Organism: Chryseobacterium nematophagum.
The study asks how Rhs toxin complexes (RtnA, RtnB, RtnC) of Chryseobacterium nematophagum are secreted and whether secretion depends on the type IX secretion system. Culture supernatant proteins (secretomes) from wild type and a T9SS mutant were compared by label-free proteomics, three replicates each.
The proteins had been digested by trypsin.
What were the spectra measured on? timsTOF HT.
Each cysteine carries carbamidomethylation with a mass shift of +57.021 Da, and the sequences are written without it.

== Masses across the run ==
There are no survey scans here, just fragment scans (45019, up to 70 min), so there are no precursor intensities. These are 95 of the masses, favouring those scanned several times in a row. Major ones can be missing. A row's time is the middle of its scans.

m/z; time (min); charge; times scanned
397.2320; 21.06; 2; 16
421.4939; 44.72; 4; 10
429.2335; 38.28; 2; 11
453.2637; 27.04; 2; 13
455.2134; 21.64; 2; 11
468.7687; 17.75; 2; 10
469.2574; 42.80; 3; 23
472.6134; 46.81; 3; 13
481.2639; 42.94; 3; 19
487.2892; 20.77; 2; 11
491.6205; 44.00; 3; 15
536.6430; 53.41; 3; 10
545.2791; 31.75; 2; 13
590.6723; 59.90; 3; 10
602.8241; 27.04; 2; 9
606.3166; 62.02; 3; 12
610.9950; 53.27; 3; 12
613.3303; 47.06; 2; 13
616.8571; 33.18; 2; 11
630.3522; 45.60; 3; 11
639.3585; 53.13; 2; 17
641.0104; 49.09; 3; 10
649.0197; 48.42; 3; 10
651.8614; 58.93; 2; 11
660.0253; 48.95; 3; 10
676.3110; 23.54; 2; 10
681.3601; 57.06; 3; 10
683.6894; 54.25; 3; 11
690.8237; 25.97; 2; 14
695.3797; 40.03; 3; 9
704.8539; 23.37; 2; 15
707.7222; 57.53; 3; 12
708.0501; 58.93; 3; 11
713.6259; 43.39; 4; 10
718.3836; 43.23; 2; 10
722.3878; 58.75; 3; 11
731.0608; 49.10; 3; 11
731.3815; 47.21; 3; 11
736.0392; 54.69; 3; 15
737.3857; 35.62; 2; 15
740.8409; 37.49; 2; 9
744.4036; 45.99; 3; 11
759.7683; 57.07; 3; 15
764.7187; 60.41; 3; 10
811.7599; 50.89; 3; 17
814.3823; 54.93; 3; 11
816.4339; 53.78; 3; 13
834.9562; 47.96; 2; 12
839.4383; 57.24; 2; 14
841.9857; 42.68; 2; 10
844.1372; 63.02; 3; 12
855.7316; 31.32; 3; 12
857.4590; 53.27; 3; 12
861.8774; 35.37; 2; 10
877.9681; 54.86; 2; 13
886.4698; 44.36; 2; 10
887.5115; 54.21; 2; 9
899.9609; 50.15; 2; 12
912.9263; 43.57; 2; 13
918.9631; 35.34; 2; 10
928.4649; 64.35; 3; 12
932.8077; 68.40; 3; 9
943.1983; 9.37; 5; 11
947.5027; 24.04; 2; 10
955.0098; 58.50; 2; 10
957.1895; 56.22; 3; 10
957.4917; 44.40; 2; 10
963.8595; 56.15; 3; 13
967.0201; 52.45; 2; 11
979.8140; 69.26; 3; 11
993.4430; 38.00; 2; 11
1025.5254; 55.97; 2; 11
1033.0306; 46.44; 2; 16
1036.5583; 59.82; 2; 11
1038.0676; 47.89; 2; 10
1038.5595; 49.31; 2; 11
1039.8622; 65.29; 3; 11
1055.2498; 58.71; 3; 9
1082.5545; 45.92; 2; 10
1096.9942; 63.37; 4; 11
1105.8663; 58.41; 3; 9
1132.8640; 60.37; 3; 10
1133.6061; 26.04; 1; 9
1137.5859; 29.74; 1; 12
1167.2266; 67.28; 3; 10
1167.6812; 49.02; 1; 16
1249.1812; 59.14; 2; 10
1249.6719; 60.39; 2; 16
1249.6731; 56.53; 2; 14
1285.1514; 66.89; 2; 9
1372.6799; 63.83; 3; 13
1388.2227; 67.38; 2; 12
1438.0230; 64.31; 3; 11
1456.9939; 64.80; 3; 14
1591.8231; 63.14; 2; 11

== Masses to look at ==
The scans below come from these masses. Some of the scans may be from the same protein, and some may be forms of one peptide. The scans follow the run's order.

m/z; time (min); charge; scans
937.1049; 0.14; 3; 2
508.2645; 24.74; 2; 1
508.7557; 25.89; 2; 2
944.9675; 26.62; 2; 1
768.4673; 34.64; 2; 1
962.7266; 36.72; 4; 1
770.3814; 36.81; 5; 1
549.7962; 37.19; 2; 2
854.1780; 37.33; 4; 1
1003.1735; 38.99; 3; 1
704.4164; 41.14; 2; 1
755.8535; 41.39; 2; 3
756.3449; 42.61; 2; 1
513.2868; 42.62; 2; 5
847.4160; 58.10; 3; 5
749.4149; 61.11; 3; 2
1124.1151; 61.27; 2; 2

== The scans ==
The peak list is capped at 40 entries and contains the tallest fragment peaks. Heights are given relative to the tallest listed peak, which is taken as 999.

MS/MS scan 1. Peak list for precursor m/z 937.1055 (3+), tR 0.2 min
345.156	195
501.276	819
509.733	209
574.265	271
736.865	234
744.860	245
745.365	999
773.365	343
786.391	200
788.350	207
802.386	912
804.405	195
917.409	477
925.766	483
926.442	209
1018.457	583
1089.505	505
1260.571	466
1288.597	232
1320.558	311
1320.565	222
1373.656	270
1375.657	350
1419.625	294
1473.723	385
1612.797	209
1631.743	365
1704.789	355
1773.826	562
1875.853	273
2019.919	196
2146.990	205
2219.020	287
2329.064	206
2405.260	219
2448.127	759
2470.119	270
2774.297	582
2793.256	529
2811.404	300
Marked peaks: none made
Candidate peptides: no confident match
Seems to contain ions of: NMVTGAAQM(ox)DGAILVCAATDGPM(ox)PQTR, charge 3, m/z 936.78; its peaks: y4 501.276, b6 574.265, y6 745.365, b8 773.365, y7 802.386, y8 917.409, y9 1018.457, y10 1089.505, y12 1320.565

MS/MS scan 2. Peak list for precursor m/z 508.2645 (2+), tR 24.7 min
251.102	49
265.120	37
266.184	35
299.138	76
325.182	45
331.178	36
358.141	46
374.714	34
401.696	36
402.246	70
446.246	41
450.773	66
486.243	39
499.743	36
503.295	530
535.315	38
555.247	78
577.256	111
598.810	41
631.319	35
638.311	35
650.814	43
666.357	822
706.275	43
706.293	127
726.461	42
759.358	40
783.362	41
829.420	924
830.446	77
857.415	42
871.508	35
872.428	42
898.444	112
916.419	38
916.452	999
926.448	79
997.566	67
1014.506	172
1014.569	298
Marked peaks:
* 251.102 = int. SY
* 265.120 = int. YT
* 402.246 = y3
* 503.295 = y4
* 666.357 = y5
* 829.420 = y6
* 898.444 = y7-H2O
* 916.452 = y7
Candidate peptides: {"VSYYTQVR": 0.99}

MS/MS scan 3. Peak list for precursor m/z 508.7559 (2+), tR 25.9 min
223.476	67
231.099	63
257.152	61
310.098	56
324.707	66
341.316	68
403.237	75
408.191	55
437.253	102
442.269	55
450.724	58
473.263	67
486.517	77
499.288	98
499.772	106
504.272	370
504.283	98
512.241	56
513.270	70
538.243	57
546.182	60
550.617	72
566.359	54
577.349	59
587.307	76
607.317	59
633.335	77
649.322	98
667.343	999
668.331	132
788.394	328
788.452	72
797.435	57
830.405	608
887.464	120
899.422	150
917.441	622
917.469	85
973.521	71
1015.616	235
Compared with scan 2, the neutral mass is about 0.98 Da heavier. Moved by the same mass: that scan's y3 to 403.237, y4 to 504.283, y5 to 667.343, y6 to 830.405, y7 to 917.441.
Marked peaks:
* 231.099 = int. TQ(deam)
* 403.237 = y3
* 504.283 = y4
* 649.322 = y5-H2O
* 667.343 = y5
* 830.405 = y6
* 899.422 = y7-H2O
* 917.441 = y7
Candidate peptides: {"VSYYTQ(deam)VR": 0.95}

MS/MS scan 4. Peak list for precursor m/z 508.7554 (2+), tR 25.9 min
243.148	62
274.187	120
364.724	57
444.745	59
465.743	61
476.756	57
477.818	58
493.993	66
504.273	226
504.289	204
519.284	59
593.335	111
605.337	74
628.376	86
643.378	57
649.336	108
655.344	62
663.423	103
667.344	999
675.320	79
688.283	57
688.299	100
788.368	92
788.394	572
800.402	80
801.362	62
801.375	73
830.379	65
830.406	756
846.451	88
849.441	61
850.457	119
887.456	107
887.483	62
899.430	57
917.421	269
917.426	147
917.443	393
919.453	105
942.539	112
Same precursor as scan 3 and at about the same time. The peaks in common include that scan's y4, y5, y6 and y7.
Marked peaks:
* 274.187 = y2
* 504.273 = y4
* 649.336 = y5-H2O
* 667.344 = y5
* 830.406 = y6
* 899.430 = y7-H2O
* 917.443 = y7
Candidate peptides: {"VSYYTQ(deam)VR": 0.98}

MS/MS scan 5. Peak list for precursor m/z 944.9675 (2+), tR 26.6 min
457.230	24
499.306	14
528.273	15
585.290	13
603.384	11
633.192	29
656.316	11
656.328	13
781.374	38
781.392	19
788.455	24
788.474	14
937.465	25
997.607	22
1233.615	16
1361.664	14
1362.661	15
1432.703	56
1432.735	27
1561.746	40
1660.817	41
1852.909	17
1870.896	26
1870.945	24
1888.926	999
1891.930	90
Marked peaks:
* 457.230 = b4
* 528.273 = b5
* 585.290 = b6
* 603.384 = y5
* 656.328 = b7
* 781.374 = y15^2
* 788.455 = y7
* 1233.615 = y11
* 1361.664 = y13
* 1362.661 = y13 13C
* 1432.703 = y14
* 1561.746 = y15
* 1660.817 = y16
* 1888.926 = prec
Candidate peptides: {"DLVEAGADNTDNANKTLK": 0.90}

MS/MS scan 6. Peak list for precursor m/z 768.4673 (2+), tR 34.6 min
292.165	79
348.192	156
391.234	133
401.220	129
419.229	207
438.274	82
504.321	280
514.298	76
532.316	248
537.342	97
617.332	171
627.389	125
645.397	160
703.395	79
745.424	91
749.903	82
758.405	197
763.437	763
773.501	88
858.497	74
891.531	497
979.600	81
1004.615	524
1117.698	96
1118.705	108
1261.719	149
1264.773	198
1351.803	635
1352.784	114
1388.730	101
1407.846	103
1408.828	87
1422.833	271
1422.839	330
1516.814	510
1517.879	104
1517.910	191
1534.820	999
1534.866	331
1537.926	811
Marked peaks:
* 292.165 = int. YK
* 348.192 = int. SFL
* 391.234 = a4
* 401.220 = b4-H2O
* 419.229 = b4
* 438.274 = y3
* 504.321 = a5
* 514.298 = b5-H2O
* 532.316 = b5
* 537.342 = y4
* 617.332 = int. PEVYK
* 627.389 = b6-H2O
* 645.397 = b6
* 745.424 = y6-H2O
* 763.437 = y6
* 773.501 = b7
* 891.531 = y7
* 1004.615 = y8
* 1117.698 = y9
* 1118.705 = y9 13C
* 1261.719 = b11
* 1264.773 = y10
* 1351.803 = y11
* 1422.833 = y12
Candidate peptides: {"LASFLLKPEVYKK": 0.99}

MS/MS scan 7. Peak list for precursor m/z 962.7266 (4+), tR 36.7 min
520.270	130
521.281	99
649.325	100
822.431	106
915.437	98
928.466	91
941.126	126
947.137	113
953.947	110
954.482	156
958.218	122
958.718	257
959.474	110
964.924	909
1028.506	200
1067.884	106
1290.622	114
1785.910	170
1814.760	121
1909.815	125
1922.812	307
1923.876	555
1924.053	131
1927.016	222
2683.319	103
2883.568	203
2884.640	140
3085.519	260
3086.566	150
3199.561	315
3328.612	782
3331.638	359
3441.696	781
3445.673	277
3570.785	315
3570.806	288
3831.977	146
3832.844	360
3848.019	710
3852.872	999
Marked peaks:
* 520.270 = b4
* 649.325 = b5
* 915.437 = y7
* 958.218 = prec-H2O^4
* 1028.506 = y8
* 1290.622 = b11
* 2683.319 = b25
* 3085.519 = y28
* 3086.566 = b29-H2O
* 3199.561 = y29
* 3328.612 = y30
* 3441.696 = y31
Candidate peptides: {"YDKIENGVNTRPQATYTFSLAAGNAHIGNYKYDR": 0.60}

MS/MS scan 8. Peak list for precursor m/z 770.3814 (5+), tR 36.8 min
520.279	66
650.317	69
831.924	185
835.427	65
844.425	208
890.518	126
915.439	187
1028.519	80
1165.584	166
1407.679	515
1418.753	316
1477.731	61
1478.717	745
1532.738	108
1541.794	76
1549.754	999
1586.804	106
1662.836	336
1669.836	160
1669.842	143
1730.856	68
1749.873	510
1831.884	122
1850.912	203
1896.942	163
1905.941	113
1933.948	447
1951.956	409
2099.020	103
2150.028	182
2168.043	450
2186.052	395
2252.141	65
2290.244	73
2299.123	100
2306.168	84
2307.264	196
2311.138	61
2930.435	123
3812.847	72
Marked peaks:
* 520.279 = b4
* 831.924 = y15^2
* 835.427 = b15-H2O^2
* 844.425 = b15^2
* 915.439 = y7
* 1028.519 = y8
* 1165.584 = y9
* 1407.679 = y12
* 1478.717 = y13
* 1532.738 = y14-NH3
* 1549.754 = y14
* 1586.804 = b14
* 1662.836 = y15
* 1669.836 = b15-H2O
* 1749.873 = y16
* 1850.912 = b16
* 1896.942 = y17
* 1933.948 = b17-H2O
* 1951.956 = b17
* 2099.020 = b18
* 2168.043 = b19-H2O
* 2186.052 = b19
* 2299.123 = b20
Candidate peptides: {"YDKIENGVNTRPQATYTFSLAAGNAHIGNYKYDR": 0.90}

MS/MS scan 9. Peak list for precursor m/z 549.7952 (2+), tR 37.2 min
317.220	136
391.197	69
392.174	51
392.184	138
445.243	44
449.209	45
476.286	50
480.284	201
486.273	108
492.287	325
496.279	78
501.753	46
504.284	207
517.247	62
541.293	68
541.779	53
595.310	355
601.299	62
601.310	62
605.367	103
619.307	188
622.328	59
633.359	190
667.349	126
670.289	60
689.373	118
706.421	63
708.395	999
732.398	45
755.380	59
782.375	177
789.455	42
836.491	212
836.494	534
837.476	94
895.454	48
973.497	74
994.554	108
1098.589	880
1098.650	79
Marked peaks:
* 317.220 = y3
* 391.197 = b3
* 392.184 = int. LDY
* 476.286 = a4
* 480.284 = y4
* 486.273 = b4-H2O
* 492.287 = y8^2
* 504.284 = b4
* 595.310 = y5
* 601.299 = b5-H2O
* 619.307 = b5
* 708.395 = y6
* 782.375 = b6
* 836.491 = y7
* 895.454 = b7
* 1098.589 = prec
Candidate peptides: {"DFKLDYIGK": 0.99}

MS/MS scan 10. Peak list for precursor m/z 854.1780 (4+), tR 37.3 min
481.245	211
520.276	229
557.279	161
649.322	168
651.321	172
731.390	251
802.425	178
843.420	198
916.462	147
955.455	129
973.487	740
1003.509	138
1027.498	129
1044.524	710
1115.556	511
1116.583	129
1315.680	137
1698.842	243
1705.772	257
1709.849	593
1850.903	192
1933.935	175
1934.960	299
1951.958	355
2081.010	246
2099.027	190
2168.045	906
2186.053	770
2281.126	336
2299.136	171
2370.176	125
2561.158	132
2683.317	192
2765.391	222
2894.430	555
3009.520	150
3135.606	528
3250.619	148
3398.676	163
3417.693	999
Relative to scan 8, this peptide measures about 434.19 Da lighter. The peaks in common include that scan's b4, b16, b17, b18, b19 and b20. Moved by the same mass: that scan's y7 to 481.245 (y4 here), y9 to 731.390 (y6 here), y12 to 973.487 (y9 here), y13 to 1044.524 (y10 here), y14 to 1115.556 (y11 here).
Marked peaks:
* 481.245 = y4
* 520.276 = b4
* 649.322 = b5
* 651.321 = b17^3
* 731.390 = y6
* 802.425 = y7
* 916.462 = y8
* 973.487 = y9
* 1027.498 = y10-NH3
* 1044.524 = y10
* 1115.556 = y11
* 1315.680 = y13
* 1709.849 = y16-NH3
* 1850.903 = b16
* 1933.935 = b17-H2O
* 1951.958 = b17
* 2081.010 = b18-H2O
* 2099.027 = b18
* 2168.045 = b19-H2O
* 2186.053 = b19
* 2281.126 = b20-H2O
* 2299.136 = b20
* 2370.176 = b21
* 2683.317 = b25
* 2765.391 = y26
* 2894.430 = y27
* 3135.606 = y29
* 3250.619 = y30
Candidate peptides: {"YDKIENGVNTRPQATYTFSLAAGNAHIGNYK": 0.99}

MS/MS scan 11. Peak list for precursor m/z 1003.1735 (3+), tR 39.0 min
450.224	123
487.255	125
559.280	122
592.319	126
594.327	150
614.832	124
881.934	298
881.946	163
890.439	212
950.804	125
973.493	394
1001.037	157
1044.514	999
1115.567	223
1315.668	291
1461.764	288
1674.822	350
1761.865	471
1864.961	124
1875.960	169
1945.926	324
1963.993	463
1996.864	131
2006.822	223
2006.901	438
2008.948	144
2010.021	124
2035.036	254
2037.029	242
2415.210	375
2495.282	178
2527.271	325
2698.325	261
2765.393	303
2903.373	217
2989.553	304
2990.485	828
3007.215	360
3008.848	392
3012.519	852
Against scan 10, this peptide measures about 406.18 Da lighter. Recurring here: scan 10's y9, y10, y11, y13 and y26. Moved by the same mass: that scan's b21 to 1963.993 (b18 here).
Marked peaks:
* 450.224 = y8-NH3^2
* 487.255 = y9^2
* 594.327 = y5
* 614.832 = y12^2
* 881.934 = b16-NH3^2
* 890.439 = b16^2
* 973.493 = y9
* 1044.514 = y10
* 1115.567 = y11
* 1315.668 = y13
* 1674.822 = b15-H2O
* 1761.865 = b16-H2O
* 1875.960 = b17-NH3
* 1963.993 = b18
* 2035.036 = b19
* 2495.282 = y23
* 2527.271 = b24
* 2698.325 = b26
* 2765.393 = y26
Candidate peptides: {"IENGVNTRPQATYTFSLAAGNAHIGNYK": 0.90}

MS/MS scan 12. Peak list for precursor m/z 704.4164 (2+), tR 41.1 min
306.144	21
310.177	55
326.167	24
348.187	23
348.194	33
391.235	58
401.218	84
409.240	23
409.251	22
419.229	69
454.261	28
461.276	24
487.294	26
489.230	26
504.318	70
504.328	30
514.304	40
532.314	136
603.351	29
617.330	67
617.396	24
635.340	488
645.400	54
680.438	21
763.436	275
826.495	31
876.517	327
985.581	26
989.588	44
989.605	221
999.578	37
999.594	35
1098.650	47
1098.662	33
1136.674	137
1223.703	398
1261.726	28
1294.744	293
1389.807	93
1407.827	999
Compared with scan 6, the neutral mass is about 128.10 Da lighter. Recurring here: scan 6's b4, b5, b6 and b11. Shifted by that mass: that scan's y3 to 310.177 (y2 here), y4 to 409.240 (y3 here), y6 to 635.340 (y5 here), y7 to 763.436 (y6 here), y8 to 876.517 (y7 here).
Marked peaks:
* 306.144 = int. ASF
* 310.177 = y2
* 348.194 = int. SFL
* 391.235 = y3-H2O
* 401.218 = b4-H2O
* 409.240 = y3
* 419.229 = b4
* 461.276 = int. SFLL
* 504.318 = a5
* 514.304 = b5-H2O
* 532.314 = b5
* 603.351 = y10-H2O^2
* 617.330 = y5-H2O
* 635.340 = y5
* 645.400 = b6
* 763.436 = y6
* 876.517 = y7
* 989.605 = y8
* 999.594 = b9
* 1098.650 = b10
* 1136.674 = y9
* 1223.703 = y10
* 1261.726 = b11
* 1294.744 = y11
* 1407.827 = prec
Candidate peptides: {"LASFLLKPEVYK": 0.99}

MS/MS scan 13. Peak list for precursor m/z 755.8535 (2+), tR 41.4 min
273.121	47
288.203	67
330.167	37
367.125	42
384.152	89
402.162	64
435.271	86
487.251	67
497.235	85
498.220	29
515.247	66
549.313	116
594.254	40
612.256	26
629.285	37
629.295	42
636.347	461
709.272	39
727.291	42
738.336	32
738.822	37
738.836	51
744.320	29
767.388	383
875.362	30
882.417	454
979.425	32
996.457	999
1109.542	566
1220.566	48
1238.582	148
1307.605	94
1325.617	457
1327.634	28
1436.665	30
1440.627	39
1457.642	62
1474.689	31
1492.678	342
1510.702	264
Marked peaks:
* 273.121 = b3
* 288.203 = y2
* 330.167 = int. SEL
* 384.152 = b4-H2O
* 402.162 = b4
* 435.271 = y3
* 487.251 = a5
* 497.235 = b5-H2O
* 498.220 = b5-NH3
* 515.247 = b5
* 549.313 = y4
* 629.285 = b6
* 636.347 = y5
* 727.291 = b7-NH3
* 744.320 = b7
* 767.388 = y6
* 875.362 = b8
* 882.417 = y7
* 979.425 = y8-NH3
* 996.457 = y8
* 1109.542 = y9
* 1220.566 = y10-H2O
* 1238.582 = y10
* 1307.605 = y11-H2O
* 1325.617 = y11
* 1510.702 = prec
Candidate peptides: {"GQSELNDMSNFIR": 0.99}

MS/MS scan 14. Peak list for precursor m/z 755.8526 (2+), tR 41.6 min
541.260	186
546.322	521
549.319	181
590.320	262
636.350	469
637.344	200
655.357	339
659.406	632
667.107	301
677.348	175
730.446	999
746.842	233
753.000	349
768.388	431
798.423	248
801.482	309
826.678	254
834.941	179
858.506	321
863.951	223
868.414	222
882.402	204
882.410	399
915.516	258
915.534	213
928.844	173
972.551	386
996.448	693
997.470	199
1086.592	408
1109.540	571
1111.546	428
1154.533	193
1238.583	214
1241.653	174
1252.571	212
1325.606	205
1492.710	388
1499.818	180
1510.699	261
The same precursor as scan 13 and at about the same time. The peaks in common include that scan's y4, y5, y7, y8, y9, y10 and y11.
Marked peaks:
* 549.319 = y4
* 636.350 = y5
* 746.842 = prec-H2O^2
* 882.410 = y7
* 996.448 = y8
* 1109.540 = y9
* 1238.583 = y10
* 1325.606 = y11
* 1510.699 = prec
Candidate peptides: {"GQSELNDMSNFIR": 0.99}

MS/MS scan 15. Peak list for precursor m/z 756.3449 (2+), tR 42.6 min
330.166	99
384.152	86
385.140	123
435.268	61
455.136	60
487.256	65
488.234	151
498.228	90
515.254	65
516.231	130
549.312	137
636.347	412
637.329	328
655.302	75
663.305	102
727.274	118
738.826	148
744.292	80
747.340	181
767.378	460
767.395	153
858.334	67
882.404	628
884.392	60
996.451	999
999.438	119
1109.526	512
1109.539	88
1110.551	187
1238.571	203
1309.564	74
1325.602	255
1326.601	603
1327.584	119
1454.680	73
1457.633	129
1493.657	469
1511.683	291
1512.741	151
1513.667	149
Relative to scan 13, this peptide measures about 0.98 Da heavier. Recurring here: that scan's y4, y5, y6, y7, y8, y9, y10 and y11. Moved by the same mass: scan 13's b5 to 516.231.
Marked peaks:
* 330.166 = int. SEL
* 385.140 = b4-H2O
* 435.268 = y3
* 488.234 = a5
* 498.228 = b5-H2O
* 516.231 = b5
* 549.312 = y4
* 636.347 = y5
* 663.305 = y11^2
* 747.340 = prec-H2O^2
* 767.395 = y6
* 858.334 = b8-H2O
* 882.404 = y7
* 996.451 = y8
* 1109.539 = y9
* 1238.571 = y10
* 1325.602 = y11
* 1454.680 = y12
Candidate peptides: {"GQ(deam)SELNDMSNFIR": 0.90, "GQSELNDMSNFIR as its M+1 isotope": 0.05}
The 1 Da shift has two readings: isotope or deamidation.

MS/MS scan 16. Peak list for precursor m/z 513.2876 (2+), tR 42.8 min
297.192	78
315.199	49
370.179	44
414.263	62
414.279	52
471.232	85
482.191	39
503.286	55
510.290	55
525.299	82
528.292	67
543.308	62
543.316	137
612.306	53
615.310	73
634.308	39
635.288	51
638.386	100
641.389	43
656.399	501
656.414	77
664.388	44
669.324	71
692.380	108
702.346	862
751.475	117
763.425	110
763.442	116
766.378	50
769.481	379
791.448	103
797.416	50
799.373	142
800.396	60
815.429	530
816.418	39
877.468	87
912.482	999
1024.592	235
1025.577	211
Marked peaks:
* 615.310 = y5
* 702.346 = y6
* 797.416 = y7-H2O
* 815.429 = y7
* 912.482 = y8
Candidate peptides: {"IPLSSSFFK": 0.99}

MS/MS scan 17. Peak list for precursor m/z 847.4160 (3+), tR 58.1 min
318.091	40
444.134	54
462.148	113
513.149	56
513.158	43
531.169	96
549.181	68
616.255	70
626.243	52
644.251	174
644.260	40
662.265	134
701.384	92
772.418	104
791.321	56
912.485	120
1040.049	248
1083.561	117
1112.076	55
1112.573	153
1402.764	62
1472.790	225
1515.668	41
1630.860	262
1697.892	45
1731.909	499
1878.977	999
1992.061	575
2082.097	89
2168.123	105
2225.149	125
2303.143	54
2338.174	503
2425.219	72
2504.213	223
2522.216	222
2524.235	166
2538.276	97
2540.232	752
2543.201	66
Marked peaks:
* 318.091 = b3
* 444.134 = b5-H2O
* 462.148 = b5
* 531.169 = b6-H2O
* 549.181 = b6
* 644.251 = b7-H2O
* 662.265 = b7
* 701.384 = y12^2
* 772.418 = y14^2
* 791.321 = b8-H2O
* 912.485 = y8
* 1040.049 = y19^2
* 1083.561 = y20^2
* 1112.076 = y21^2
* 1472.790 = y13
* 1515.668 = b15
* 1630.860 = y15
* 1731.909 = y16
* 1878.977 = y17
* 1992.061 = y18
* 2338.174 = y22
* 2425.219 = y23
* 2540.232 = prec
Candidate peptides: {"DSDGSSLFTSAAGYRIPLSSSFFK": 0.99}

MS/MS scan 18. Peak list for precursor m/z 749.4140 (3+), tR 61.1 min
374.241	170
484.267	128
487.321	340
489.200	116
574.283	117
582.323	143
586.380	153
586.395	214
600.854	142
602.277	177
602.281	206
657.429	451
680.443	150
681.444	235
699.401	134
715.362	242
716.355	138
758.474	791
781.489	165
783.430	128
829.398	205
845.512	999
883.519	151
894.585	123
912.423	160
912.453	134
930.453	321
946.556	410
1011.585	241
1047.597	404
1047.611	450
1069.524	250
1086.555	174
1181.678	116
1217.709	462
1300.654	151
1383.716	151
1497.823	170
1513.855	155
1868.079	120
Marked peaks:
* 374.241 = y4
* 487.321 = y5
* 489.200 = b5
* 574.283 = a6
* 586.395 = y6
* 600.854 = y13-NH3^2
* 602.277 = b6
* 657.429 = y7
* 715.362 = b7
* 758.474 = y8
* 829.398 = b8
* 845.512 = y9
* 912.453 = b9-H2O
* 930.453 = b9
* 946.556 = y10
* 1047.611 = y11
* 1069.524 = b11-NH3
* 1086.555 = b11
* 1217.709 = y13
* 1300.654 = b13
* 1383.716 = b14-H2O
* 1513.855 = y16-H2O
* 1868.079 = y19-H2O
Candidate peptides: {"SDASQLLNTVGLTTSTAVLGAVK": 0.99}

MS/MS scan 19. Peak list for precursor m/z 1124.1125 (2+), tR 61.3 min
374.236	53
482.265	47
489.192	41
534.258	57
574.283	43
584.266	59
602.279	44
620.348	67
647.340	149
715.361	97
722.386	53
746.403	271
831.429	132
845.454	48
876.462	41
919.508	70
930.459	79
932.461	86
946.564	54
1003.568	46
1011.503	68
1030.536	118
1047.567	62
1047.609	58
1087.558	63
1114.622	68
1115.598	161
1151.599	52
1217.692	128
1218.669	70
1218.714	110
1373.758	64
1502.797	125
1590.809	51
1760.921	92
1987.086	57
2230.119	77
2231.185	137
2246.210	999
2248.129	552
Marked peaks:
* 374.236 = y4
* 489.192 = b5
* 574.283 = a6
* 584.266 = b6-H2O
* 602.279 = b6
* 715.361 = b7
* 930.459 = b9
* 946.564 = y10
* 1011.503 = b10-H2O
* 1047.609 = y11
* 1114.622 = prec-H2O^2
* 1217.692 = y13
* 2246.210 = prec
Candidate peptides: {"SDASQLLNTVGLTTSTAVLGAVK as its M+1 isotope": 0.45}

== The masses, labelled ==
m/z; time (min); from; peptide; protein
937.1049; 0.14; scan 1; not assigned; -
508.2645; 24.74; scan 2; VSYYTQVR; DUF4270 family protein (A0A3M7L9W1)
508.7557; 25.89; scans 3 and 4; VSYYTQ(deam)VR; DUF4270 family protein (A0A3M7L9W1)
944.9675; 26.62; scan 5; DLVEAGADNTDNANKTLK; DUF4270 family protein (A0A3M7L9W1)
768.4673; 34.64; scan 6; LASFLLKPEVYKK; Hypoxanthine phosphoribosyltransferase (A0A3M7LBB7)
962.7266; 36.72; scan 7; YDKIENGVNTRPQATYTFSLAAGNAHIGNYKYDR (uncertain); DUF4270 family protein (A0A3M7L9W1), if the peptide is right
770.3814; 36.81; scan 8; YDKIENGVNTRPQATYTFSLAAGNAHIGNYKYDR; DUF4270 family protein (A0A3M7L9W1)
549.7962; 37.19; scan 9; DFKLDYIGK; Hypoxanthine phosphoribosyltransferase (A0A3M7LBB7)
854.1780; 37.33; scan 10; YDKIENGVNTRPQATYTFSLAAGNAHIGNYK; DUF4270 family protein (A0A3M7L9W1)
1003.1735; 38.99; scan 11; IENGVNTRPQATYTFSLAAGNAHIGNYK; DUF4270 family protein (A0A3M7L9W1)
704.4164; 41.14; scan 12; LASFLLKPEVYK; Hypoxanthine phosphoribosyltransferase (A0A3M7LBB7)
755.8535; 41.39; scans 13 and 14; GQSELNDMSNFIR; DUF4270 family protein (A0A3M7L9W1)
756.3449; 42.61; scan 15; GQ(deam)SELNDMSNFIR; DUF4270 family protein (A0A3M7L9W1)
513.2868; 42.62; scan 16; IPLSSSFFK; DUF4270 family protein (A0A3M7L9W1)
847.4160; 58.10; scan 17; DSDGSSLFTSAAGYRIPLSSSFFK; DUF4270 family protein (A0A3M7L9W1)
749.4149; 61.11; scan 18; SDASQLLNTVGLTTSTAVLGAVK; DUF4270 family protein (A0A3M7L9W1)
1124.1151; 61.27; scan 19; SDASQLLNTVGLTTSTAVLGAVK as its M+1 isotope (only a guess); DUF4270 family protein (A0A3M7L9W1), if the peptide is right

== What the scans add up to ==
- Scans 2, 3, 4, 5, 8, 10, 11, 13, 14, 15, 16, 17 and 18: 9 peptides of DUF4270 family protein (D1632_15710, A0A3M7L9W1). These scans cover residues 64-86, 95-102, 215-238, 246-258, 290-323 and 453-470 of its 522 residues. Scans 7 and 19 may belong here too.
- Scans 6, 9 and 12: 3 peptides of Hypoxanthine phosphoribosyltransferase (D1631_14705, A0A3M7LBB7). These scans cover residues 129-150 of its 184 residues.